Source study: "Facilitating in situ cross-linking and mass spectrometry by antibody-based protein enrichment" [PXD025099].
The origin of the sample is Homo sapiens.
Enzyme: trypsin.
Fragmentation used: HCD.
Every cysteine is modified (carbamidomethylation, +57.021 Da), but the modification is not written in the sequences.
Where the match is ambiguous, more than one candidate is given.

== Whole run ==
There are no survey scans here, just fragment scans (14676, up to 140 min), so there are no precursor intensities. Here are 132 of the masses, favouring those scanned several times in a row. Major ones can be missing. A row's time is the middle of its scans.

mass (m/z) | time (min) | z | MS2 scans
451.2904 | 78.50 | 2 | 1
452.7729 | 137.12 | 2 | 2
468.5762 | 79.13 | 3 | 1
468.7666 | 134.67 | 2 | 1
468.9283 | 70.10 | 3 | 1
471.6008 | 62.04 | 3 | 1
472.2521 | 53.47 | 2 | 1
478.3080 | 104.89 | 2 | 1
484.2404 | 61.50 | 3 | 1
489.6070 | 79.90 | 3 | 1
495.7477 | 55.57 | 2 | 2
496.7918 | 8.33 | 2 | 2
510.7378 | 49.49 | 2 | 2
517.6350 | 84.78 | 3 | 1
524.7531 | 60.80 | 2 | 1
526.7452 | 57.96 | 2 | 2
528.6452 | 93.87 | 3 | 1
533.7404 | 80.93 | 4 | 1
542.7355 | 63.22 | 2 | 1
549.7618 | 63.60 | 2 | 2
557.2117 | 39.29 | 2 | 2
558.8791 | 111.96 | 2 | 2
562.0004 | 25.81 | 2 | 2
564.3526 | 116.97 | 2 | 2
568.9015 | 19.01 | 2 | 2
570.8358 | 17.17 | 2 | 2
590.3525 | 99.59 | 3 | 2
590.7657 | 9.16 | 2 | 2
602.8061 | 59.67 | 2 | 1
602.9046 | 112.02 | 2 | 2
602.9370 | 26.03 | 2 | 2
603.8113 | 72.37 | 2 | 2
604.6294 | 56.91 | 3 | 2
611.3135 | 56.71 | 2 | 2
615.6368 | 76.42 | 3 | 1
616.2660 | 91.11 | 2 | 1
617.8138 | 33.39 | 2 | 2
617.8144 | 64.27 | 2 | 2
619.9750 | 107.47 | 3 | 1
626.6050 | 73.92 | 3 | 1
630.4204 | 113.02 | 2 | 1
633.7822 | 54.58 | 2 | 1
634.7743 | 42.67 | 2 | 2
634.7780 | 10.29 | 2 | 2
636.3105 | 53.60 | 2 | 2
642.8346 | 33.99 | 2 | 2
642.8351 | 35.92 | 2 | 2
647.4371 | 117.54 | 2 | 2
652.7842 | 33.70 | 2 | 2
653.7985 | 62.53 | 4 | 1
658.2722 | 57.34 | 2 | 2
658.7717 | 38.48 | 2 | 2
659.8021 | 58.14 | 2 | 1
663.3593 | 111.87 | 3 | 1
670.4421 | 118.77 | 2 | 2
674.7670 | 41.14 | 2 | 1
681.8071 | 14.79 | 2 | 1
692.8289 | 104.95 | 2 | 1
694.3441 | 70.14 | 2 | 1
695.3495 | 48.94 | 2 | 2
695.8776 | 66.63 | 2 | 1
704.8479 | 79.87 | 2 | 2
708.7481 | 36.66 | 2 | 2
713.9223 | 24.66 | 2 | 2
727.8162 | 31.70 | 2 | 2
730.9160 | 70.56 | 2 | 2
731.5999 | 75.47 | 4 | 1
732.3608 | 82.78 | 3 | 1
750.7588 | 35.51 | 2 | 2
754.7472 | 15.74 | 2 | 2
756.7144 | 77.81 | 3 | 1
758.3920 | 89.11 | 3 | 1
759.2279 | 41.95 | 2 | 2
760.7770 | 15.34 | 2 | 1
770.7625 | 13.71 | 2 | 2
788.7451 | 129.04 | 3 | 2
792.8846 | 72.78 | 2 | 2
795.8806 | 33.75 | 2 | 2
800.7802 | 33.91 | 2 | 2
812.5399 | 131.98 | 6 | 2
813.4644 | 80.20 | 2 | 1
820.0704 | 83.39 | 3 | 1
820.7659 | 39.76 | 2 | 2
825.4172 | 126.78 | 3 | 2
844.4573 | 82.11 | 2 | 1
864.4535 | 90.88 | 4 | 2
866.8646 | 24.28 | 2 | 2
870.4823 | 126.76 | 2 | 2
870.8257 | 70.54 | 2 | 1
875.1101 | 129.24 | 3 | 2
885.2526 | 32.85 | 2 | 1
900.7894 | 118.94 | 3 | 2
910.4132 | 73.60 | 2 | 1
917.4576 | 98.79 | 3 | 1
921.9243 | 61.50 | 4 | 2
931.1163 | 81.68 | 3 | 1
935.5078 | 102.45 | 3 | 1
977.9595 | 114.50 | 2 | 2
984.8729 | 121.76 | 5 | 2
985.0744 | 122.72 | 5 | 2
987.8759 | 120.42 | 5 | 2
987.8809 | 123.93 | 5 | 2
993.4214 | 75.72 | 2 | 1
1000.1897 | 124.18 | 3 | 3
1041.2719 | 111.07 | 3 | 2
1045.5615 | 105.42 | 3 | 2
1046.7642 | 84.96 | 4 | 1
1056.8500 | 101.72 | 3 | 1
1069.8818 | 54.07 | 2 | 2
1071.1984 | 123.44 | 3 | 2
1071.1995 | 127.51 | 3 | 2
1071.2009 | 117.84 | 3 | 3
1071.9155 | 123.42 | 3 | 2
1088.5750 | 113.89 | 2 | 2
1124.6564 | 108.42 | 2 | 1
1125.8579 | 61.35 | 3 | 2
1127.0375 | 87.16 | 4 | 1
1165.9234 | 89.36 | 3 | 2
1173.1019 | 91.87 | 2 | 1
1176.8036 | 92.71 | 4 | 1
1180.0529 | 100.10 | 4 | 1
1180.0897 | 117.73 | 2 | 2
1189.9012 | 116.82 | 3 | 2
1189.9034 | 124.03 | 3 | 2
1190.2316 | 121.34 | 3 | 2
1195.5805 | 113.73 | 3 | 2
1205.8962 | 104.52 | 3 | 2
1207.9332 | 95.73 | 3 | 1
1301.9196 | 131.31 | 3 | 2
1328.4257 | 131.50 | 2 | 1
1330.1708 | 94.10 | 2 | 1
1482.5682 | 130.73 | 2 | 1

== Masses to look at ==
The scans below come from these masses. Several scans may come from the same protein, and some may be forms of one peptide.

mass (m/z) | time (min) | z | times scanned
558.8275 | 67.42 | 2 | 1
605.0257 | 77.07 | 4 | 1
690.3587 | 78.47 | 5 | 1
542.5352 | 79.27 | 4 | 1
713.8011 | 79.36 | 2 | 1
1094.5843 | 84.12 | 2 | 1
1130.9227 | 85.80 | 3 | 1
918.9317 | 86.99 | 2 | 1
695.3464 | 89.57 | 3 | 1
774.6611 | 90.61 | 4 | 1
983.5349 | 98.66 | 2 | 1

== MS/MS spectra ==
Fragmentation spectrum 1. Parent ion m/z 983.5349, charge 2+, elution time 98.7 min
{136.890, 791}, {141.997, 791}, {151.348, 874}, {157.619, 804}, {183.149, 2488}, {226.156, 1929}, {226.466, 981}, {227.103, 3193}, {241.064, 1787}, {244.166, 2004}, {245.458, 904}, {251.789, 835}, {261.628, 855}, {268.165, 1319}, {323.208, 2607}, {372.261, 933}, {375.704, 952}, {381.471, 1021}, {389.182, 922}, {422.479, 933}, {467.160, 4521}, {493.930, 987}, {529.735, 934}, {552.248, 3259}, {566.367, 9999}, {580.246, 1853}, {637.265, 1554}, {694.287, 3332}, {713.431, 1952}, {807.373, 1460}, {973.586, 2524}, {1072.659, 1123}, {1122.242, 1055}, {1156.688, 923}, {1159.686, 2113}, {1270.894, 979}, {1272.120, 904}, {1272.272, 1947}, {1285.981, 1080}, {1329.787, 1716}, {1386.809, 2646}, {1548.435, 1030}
Top candidate: unidentified

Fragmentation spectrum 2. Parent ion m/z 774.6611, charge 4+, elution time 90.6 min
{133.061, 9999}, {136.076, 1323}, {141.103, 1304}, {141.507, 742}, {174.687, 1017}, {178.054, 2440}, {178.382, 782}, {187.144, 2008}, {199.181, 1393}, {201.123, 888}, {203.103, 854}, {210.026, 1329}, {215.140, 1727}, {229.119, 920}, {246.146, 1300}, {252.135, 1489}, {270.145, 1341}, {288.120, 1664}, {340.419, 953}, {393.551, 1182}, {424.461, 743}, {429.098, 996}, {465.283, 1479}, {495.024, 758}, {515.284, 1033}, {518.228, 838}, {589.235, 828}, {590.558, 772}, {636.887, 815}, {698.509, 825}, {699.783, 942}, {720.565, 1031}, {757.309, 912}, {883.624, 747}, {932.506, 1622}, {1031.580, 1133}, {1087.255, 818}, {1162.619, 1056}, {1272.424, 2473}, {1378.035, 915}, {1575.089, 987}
Top candidate: unknown

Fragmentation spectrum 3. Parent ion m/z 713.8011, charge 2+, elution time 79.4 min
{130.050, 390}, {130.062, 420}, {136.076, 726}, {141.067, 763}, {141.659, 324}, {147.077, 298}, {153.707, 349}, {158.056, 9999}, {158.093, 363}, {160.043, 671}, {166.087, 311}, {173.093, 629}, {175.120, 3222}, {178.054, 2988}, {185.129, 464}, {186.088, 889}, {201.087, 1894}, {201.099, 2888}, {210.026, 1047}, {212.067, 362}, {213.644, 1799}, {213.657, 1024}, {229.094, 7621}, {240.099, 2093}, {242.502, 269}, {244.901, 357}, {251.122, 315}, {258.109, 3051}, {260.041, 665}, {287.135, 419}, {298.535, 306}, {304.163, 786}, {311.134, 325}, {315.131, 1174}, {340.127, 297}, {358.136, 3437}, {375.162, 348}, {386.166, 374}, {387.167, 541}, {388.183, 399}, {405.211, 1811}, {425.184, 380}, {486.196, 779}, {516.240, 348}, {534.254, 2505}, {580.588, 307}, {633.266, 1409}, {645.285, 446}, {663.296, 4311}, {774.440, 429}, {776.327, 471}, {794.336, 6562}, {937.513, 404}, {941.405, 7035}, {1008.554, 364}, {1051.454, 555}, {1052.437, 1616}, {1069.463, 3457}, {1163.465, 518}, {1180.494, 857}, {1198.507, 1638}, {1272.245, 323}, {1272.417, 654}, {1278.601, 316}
Top candidate: [Carbamyl]-GGAEQFMEETER
Probability: 0.90
Other candidates: none
Ions assigned:
- 175.120: y1 +R
- 304.163: y2 +E
- 405.211: y3 +T
- 534.254: y4 +E
- 663.296: y5 +E
- 794.336: y6 +M
- 941.405: y7 +F
- 1069.463: y8 +Q
- 1198.507: y9 +E
- 158.056: b2 +[Carbamyl]-GG
- 229.094: b3 +A
- 358.136: b4 +E
- 486.196: b5 +Q
- 633.266: b6 +F
- 158.093: y1-NH3
- 287.135: y2-NH3
- 388.183: y3-NH3
- 516.240: y4-H2O
- 645.285: y5-H2O
- 776.327: y6-H2O
- 1051.454: y8-H2O
- 1052.437: y8-NH3
- 1180.494: y9-H2O
- 340.127: b4-H2O
- 130.062: a2
- 201.099: a3
- 173.093: int AE-CO
- 201.087: int AE
- 240.099: int EQ-H2O
- 258.109: int EQ
- 386.166: int GAEQ

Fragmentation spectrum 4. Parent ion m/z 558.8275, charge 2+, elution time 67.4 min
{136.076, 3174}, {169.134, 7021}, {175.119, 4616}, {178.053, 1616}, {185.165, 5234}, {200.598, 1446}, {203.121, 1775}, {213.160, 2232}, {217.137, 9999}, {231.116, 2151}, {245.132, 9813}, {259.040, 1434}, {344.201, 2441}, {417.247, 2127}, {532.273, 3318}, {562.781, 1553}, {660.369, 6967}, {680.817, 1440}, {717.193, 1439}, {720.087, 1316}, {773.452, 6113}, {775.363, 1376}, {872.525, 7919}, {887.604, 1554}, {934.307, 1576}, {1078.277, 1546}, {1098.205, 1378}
Top candidate: IMVIKDIER
Probability: 0.99
Other candidates: none
Ions assigned:
- 175.119: y1 +R
- 417.247: y3 +IE
- 532.273: y4 +D
- 660.369: y5 +K
- 773.452: y6 +I
- 872.525: y7 +V
- 245.132: b2 +IM
- 344.201: b3 +V
- 217.137: a2
- 185.165: int VI-CO
- 203.121: int MV-CO
- 213.160: int VI
- 231.116: int MV

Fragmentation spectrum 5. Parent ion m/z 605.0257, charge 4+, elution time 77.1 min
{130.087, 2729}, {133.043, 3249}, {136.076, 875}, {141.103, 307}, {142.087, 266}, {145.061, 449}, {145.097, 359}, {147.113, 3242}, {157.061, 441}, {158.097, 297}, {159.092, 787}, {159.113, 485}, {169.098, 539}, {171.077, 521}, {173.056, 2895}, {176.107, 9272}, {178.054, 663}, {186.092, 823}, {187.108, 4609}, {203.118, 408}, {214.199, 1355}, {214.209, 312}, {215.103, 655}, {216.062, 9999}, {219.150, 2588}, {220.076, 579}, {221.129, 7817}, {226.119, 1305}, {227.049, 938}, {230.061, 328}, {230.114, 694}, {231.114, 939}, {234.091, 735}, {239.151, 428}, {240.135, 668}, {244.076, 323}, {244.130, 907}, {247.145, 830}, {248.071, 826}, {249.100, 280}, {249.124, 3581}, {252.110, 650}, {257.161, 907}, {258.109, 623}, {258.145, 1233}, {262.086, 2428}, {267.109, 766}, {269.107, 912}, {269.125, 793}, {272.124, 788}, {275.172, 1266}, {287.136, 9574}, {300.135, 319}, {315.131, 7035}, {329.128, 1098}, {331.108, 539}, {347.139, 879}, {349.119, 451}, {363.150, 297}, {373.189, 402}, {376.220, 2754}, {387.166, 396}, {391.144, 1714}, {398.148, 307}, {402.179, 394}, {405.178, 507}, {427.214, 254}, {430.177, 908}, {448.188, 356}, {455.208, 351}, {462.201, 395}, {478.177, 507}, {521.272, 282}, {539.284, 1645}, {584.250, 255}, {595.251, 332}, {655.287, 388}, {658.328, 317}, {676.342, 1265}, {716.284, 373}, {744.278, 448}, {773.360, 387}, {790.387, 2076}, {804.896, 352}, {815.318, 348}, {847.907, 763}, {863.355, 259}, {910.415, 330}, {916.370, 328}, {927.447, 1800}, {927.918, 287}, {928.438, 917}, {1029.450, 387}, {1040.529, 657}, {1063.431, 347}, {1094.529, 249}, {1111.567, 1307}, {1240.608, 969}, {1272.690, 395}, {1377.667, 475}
Top candidate: [Carbamyl]-GDVFTCSVMHEALHNHYTQK
Probability: 0.90
Other candidates: none
Ions assigned:
- 147.113: y1 +K
- 275.172: y2 +Q
- 376.220: y3 +T
- 539.284: y4 +Y
- 676.342: y5 +H
- 226.119: y5^3+
- 790.387: y6 +N
- 927.447: y7 +H
- 1040.529: y8 +L
- 1111.567: y9 +A
- 1240.608: y10 +E
- 1377.667: y11 +H
- 847.907: y14^2+ +SVM
- 927.918: y15^2+ +C
- 216.062: b2 +[Carbamyl]-GD
- 315.131: b3 +V
- 462.201: b4 +F
- 130.087: y1-NH3
- 257.161: y2-H2O
- 258.145: y2-NH3
- 521.272: y4-H2O
- 658.328: y5-H2O
- 773.360: y6-NH3
- 910.415: y7-NH3
- 287.136: a3
- 159.113: int SV-CO
- 169.098: int SV-H2O
- 187.108: int SV
- 215.103: int DV
- 219.150: int VF-CO
- 220.076: int CS-CO
- 221.129: int FT-CO
- 230.061: int CS-H2O
- 230.114: int TQ
- 231.114: int FT-H2O
- 234.091: int TC-CO
- 244.076: int TC-H2O
- 247.145: int VF
- 248.071: int CS
- 249.100: int HE-H2O
- 249.124: int FT
- 252.110: int HN
- 262.086: int TC
- 267.109: int HE
- 269.107: int MH
- 329.128: int CSV-H2O
- 331.108: int TCS-H2O
- 347.139: int CSV
- 349.119: int TCS
- 398.148: int MHE
- 402.179: int HYT
- 448.188: int TCSV
- 455.208: int SVMH
- 478.177: int CSVM
- 133.043: immonium C(cam)
- 136.076: immonium Y

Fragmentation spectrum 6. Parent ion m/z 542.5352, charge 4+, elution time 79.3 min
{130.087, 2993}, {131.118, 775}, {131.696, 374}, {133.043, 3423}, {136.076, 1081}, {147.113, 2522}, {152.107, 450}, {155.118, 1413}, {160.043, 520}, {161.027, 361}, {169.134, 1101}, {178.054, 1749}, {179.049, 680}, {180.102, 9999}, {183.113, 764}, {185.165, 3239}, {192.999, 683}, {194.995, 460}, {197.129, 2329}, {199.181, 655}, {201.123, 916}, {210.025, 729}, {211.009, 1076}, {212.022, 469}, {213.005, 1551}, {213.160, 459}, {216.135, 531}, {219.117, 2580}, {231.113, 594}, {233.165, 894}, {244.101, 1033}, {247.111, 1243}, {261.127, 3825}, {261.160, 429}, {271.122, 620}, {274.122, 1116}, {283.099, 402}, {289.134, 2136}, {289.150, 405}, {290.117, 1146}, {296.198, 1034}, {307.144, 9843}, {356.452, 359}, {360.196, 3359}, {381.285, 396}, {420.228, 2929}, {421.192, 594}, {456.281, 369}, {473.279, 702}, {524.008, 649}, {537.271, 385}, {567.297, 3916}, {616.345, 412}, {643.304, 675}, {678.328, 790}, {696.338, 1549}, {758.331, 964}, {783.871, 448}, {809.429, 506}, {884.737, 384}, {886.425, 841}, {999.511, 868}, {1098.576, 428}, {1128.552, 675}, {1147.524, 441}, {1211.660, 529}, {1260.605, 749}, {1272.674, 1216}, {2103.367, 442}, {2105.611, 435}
Top candidate: IM[Oxidation]VIKDIEREDIEFICK
Probability: 0.99
Other candidates: none
Ions assigned:
- 147.113: y1 +K
- 307.144: y2 +C
- 420.228: y3 +I
- 567.297: y4 +F
- 696.338: y5 +E
- 809.429: y6 +I
- 783.871: y12^2+
- 261.127: b2 +IM[Oxidation]
- 360.196: b3 +V
- 473.279: b4 +I
- 130.087: y1-NH3
- 289.134: y2-H2O
- 290.117: y2-NH3
- 678.328: y5-H2O
- 197.129: b2-CH4SO
- 296.198: b3-CH4SO
- 421.192: int FIC
- 456.281: int VIKD
- 133.043: immonium C(cam)

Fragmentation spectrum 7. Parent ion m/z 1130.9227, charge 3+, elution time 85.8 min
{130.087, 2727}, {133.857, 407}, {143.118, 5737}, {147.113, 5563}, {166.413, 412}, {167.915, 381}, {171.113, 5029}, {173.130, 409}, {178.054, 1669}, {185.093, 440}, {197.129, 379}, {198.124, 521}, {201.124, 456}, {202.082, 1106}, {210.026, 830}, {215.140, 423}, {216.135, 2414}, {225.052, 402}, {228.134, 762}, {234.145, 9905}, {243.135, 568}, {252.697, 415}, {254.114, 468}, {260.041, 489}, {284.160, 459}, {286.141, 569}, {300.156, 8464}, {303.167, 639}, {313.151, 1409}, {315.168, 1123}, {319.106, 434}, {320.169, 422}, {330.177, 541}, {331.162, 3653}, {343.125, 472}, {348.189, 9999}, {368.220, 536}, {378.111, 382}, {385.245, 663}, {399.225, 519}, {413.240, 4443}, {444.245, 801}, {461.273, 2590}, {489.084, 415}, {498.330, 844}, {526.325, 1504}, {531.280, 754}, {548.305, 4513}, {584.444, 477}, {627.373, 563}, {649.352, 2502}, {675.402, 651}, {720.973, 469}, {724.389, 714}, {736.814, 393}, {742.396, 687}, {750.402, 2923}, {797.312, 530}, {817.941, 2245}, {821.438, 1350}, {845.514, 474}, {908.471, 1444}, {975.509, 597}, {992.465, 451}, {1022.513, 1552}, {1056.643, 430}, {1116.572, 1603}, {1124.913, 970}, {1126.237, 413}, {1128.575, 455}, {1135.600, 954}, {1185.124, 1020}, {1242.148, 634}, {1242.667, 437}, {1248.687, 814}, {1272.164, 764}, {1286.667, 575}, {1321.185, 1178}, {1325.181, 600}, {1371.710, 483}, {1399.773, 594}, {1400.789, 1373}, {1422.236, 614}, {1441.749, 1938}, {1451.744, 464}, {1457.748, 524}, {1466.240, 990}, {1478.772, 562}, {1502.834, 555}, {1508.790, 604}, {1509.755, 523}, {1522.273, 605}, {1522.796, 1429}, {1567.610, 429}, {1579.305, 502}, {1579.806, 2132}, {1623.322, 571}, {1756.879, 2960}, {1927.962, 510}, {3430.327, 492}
Top candidate: GIEILTDMSRPVELSDRETLLNSATTSLNSK
Probability: 0.99
Other candidates: none
Ions assigned:
- 147.113: y1 +K
- 234.145: y2 +S
- 348.189: y3 +N
- 461.273: y4 +L
- 548.305: y5 +S
- 649.352: y6 +T
- 750.402: y7 +T
- 821.438: y8 +A
- 908.471: y9 +S
- 1022.513: y10 +N
- 1135.600: y11 +L
- 1248.687: y12 +L
- 1478.772: y14 +ET
- 817.941: y15^2+ +R
- 975.509: y18^2+ +LSD
- 1325.181: y24^2+
- 171.113: b2 +GI
- 300.156: b3 +E
- 413.240: b4 +I
- 526.325: b5 +L
- 627.373: b6 +T
- 742.396: b7 +D
- 1116.572: b10 +MSR
- 1441.749: b13 +PVE
- 1756.879: b16 +LSD
- 1128.575: b20^2+
- 1185.124: b21^2+ +L
- 1242.148: b22^2+ +N
- 1321.185: b24^2+ +SA
- 1371.710: b25^2+ +T
- 1422.236: b26^2+ +T
- 1579.305: b29^2+ +SLN
- 130.087: y1-NH3
- 216.135: y2-H2O
- 330.177: y3-H2O
- 331.162: y3-NH3
- 444.245: y4-NH3
- 531.280: y5-NH3
- 724.389: b7-H2O
- 143.118: a2
- 385.245: a4
- 498.330: a5
- 1124.913: p-H2O^3+
- 173.130: int LS-CO
- 197.129: int PV
- 201.124: int LS
- 202.082: int NS
- 215.140: int LT
- 228.134: int LN
- 243.135: int IE
- 315.168: int LNS

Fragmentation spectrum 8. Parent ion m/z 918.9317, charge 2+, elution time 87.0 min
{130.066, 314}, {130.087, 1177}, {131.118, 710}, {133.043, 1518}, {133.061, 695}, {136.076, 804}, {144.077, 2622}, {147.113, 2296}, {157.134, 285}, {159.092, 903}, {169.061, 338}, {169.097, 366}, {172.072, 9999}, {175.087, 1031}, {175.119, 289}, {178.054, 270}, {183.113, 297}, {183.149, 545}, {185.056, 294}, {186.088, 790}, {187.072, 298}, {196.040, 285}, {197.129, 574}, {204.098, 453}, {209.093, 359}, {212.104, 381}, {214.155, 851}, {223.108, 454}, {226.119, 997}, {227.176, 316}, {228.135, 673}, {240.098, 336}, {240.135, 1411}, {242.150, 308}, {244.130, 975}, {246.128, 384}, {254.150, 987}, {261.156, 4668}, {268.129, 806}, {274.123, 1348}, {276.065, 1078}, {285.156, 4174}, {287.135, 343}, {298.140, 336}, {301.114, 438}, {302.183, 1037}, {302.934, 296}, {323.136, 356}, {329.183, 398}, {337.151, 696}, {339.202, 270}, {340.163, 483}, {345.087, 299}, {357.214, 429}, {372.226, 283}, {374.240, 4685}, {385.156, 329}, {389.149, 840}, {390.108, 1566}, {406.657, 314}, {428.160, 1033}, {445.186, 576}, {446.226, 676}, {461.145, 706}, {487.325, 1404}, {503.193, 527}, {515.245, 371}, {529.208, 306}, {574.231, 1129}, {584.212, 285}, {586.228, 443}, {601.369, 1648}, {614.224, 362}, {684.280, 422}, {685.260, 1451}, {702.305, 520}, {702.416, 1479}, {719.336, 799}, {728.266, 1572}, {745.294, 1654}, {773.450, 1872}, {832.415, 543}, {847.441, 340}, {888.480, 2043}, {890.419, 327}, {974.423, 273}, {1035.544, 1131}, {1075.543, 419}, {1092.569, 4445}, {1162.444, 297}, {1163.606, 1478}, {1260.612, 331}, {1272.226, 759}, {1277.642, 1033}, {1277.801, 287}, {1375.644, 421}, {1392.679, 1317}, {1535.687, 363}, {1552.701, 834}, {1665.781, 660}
Top candidate: [Carbamyl]-QLCDNAGFDATNILNK
Probability: 0.90
Other candidates: none
Ions assigned:
- 147.113: y1 +K
- 261.156: y2 +N
- 374.240: y3 +L
- 487.325: y4 +I
- 601.369: y5 +N
- 702.416: y6 +T
- 773.450: y7 +A
- 888.480: y8 +D
- 1035.544: y9 +F
- 1092.569: y10 +G
- 1163.606: y11 +A
- 1277.642: y12 +N
- 1392.679: y13 +D
- 1552.701: y14 +C
- 1665.781: y15 +L
- 172.072: b1 +[Carbamyl]-Q
- 285.156: b2 +L
- 445.186: b3 +C
- 745.294: b6 +DNA
- 130.087: y1-NH3
- 244.130: y2-NH3
- 357.214: y3-NH3
- 1075.543: y10-NH3
- 1375.644: y13-NH3
- 1535.687: y14-NH3
- 268.129: b2-NH3
- 428.160: b3-NH3
- 728.266: b6-NH3
- 144.077: a1
- 186.088: int NA
- 187.072: int DA
- 227.176: int IL
- 228.135: int NI
- 246.128: int LC-CO
- 274.123: int LC
- 276.065: int CD
- 287.135: int ATN
- 301.114: int DNA
- 329.183: int TNI
- 389.149: int LCD
- 390.108: int CDN
- 461.145: int CDNA
- 503.193: int LCDN
- 133.043: immonium C(cam)

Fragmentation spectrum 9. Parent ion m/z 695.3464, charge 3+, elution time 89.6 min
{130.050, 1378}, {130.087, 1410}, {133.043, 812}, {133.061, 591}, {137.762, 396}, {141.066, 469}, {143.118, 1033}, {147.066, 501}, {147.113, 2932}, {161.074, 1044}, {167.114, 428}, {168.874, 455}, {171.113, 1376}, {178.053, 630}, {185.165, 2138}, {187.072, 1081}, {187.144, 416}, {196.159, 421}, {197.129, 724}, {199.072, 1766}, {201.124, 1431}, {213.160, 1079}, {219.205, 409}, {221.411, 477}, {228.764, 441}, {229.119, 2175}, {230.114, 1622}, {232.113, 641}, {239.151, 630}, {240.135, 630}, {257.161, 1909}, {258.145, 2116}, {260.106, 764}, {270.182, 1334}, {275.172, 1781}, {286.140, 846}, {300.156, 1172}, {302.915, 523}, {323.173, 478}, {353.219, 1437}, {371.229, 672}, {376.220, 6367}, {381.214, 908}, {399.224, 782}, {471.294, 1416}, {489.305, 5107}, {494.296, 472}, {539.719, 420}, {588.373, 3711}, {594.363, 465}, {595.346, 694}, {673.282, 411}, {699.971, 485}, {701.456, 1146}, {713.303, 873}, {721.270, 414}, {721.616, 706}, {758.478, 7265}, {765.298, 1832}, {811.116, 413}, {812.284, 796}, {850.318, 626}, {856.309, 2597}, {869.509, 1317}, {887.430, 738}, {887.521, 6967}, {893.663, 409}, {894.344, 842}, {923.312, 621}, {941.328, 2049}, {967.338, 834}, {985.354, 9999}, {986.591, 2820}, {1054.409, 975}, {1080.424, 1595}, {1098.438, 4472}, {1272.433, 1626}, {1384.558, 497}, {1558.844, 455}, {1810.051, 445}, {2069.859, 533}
Top candidate: LGGTIDDCELVEGLVLTQK and an aluminium ion in place of three protons (+23.958 Da), position not fixed by the fragments
Probability: 0.90
Other candidates: none
Ions assigned:
- 147.113: y1 +K
- 275.172: y2 +Q
- 376.220: y3 +T
- 489.305: y4 +L
- 588.373: y5 +V
- 701.456: y6 +L
- 758.478: y7 +G
- 887.521: y8 +E
- 986.591: y9 +V
- 171.113: b2 +LG
- 856.309: b8
- 985.354: b9 +E
- 1098.438: b10 +L
- 130.087: y1-NH3
- 257.161: y2-H2O
- 258.145: y2-NH3
- 471.294: y4-H2O
- 371.229: y7-NH3^2+
- 869.509: y8-H2O
- 967.338: b9-H2O
- 1080.424: b10-H2O
- 143.118: a2
- 185.165: int LV-CO
- 187.072: int EG
- 201.124: int VE-CO
- 213.160: int LV
- 229.119: int VE
- 230.114: int TQ
- 270.182: int GLV
- 286.140: int VEG
- 300.156: int EGL
- 399.224: int LVEG
- 133.043: immonium C(cam)

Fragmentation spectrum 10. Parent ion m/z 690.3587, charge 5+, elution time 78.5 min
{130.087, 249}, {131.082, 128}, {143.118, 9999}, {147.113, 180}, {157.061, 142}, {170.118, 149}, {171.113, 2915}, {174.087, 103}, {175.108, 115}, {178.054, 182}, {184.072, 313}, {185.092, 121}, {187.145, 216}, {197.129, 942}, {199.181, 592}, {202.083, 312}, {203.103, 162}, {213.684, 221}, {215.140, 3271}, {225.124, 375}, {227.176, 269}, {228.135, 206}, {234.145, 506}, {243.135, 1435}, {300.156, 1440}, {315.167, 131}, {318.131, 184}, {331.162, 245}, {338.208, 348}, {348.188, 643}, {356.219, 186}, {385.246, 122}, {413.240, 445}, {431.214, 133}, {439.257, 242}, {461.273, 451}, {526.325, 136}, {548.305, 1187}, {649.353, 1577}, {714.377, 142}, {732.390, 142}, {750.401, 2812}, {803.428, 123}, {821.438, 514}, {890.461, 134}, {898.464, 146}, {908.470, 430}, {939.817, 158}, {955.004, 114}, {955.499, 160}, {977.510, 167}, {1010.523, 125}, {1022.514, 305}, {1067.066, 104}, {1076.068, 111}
Top candidate: unassigned

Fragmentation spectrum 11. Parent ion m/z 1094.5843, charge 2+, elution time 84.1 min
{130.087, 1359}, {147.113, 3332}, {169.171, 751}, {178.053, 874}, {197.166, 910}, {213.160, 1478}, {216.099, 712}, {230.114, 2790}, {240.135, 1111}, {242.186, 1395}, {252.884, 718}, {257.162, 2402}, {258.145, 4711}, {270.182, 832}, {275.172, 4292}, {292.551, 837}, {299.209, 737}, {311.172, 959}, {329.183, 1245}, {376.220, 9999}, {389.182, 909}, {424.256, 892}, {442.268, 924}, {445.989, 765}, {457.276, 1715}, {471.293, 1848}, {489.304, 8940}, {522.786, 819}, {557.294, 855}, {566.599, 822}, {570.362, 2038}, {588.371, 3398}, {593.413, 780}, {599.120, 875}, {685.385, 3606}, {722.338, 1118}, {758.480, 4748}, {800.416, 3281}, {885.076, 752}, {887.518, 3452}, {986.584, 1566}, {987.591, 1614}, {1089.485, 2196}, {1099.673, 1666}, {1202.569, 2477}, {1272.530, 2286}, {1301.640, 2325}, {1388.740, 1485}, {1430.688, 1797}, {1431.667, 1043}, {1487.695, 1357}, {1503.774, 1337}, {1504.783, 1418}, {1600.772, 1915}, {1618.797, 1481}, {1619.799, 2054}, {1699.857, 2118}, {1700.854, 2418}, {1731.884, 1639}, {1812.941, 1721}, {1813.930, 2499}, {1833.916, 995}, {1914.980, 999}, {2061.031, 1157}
Against scan 9, this peptide measures about 104.14 Da heavier. Shared peaks include that scan's y1, y2, y3, y4, y5, y7, y8 and y9. Shifted by that mass: that scan's b9 to 1089.485 (b10 here), b10 to 1202.569 (b11 here).
Top candidate: KLGGTIDDCELVEGLVLTQK
Probability: 0.99
Other candidates: none
Ions assigned:
- 147.113: y1 +K
- 275.172: y2 +Q
- 376.220: y3 +T
- 489.304: y4 +L
- 588.371: y5 +V
- 758.480: y7 +GL
- 887.518: y8 +E
- 986.584: y9 +V
- 1099.673: y10 +L
- 1388.740: y12 +CE
- 1503.774: y13 +D
- 1618.797: y14 +D
- 1731.884: y15 +I
- 242.186: b2 +KL
- 299.209: b3 +G
- 457.276: b5 +GT
- 570.362: b6 +I
- 685.385: b7 +D
- 800.416: b8 +D
- 1089.485: b10 +CE
- 1202.569: b11 +L
- 1301.640: b12 +V
- 1430.688: b13 +E
- 1487.695: b14 +G
- 1600.772: b15 +L
- 1699.857: b16 +V
- 1812.941: b17 +L
- 130.087: y1-NH3
- 257.162: y2-H2O
- 258.145: y2-NH3
- 471.293: y4-H2O
- 213.160: int LV
- 216.099: int GGT
- 230.114: int TQ
- 270.182: int GLV
- 329.183: int LGGT
- 442.268: int VLTQ
- 987.591: y9 M+1
- 1504.783: y13 M+1
- 1619.799: y14 M+1
- 1700.854: b16 M+1
- 1813.930: b17 M+1

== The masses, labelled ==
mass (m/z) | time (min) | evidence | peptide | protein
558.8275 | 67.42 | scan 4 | IMVIKDIER | CCT4
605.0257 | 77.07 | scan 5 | [Carbamyl]-GDVFTCSVMHEALHNHYTQK | -
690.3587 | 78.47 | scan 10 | no label | -
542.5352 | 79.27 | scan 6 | IM[Oxidation]VIKDIEREDIEFICK | CCT4
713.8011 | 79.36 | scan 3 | [Carbamyl]-GGAEQFMEETER | CCT7
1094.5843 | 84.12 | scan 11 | KLGGTIDDCELVEGLVLTQK | CCT4
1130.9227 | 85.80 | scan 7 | GIEILTDMSRPVELSDRETLLNSATTSLNSK | CCT4
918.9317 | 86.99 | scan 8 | [Carbamyl]-QLCDNAGFDATNILNK | CCT7
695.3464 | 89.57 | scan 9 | LGGTIDDCELVEGLVLTQK, carrying an aluminium ion in place of three protons (+23.958 Da) at an undetermined site | CCT4
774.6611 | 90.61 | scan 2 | no label | -
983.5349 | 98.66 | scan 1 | no label | -

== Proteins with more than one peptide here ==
- Scans 3 and 8: 2 peptides of T-complex protein 1 subunit eta (CCT7, Q99832). These scans cover residues 376-387 and 448-463 of its 543 residues.
- Scans 4, 6, 7, 9 and 11: 5 peptides of T-complex protein 1 subunit delta (CCT4, P50991). These scans cover residues 144-174, 213-232 and 322-338 of its 539 residues.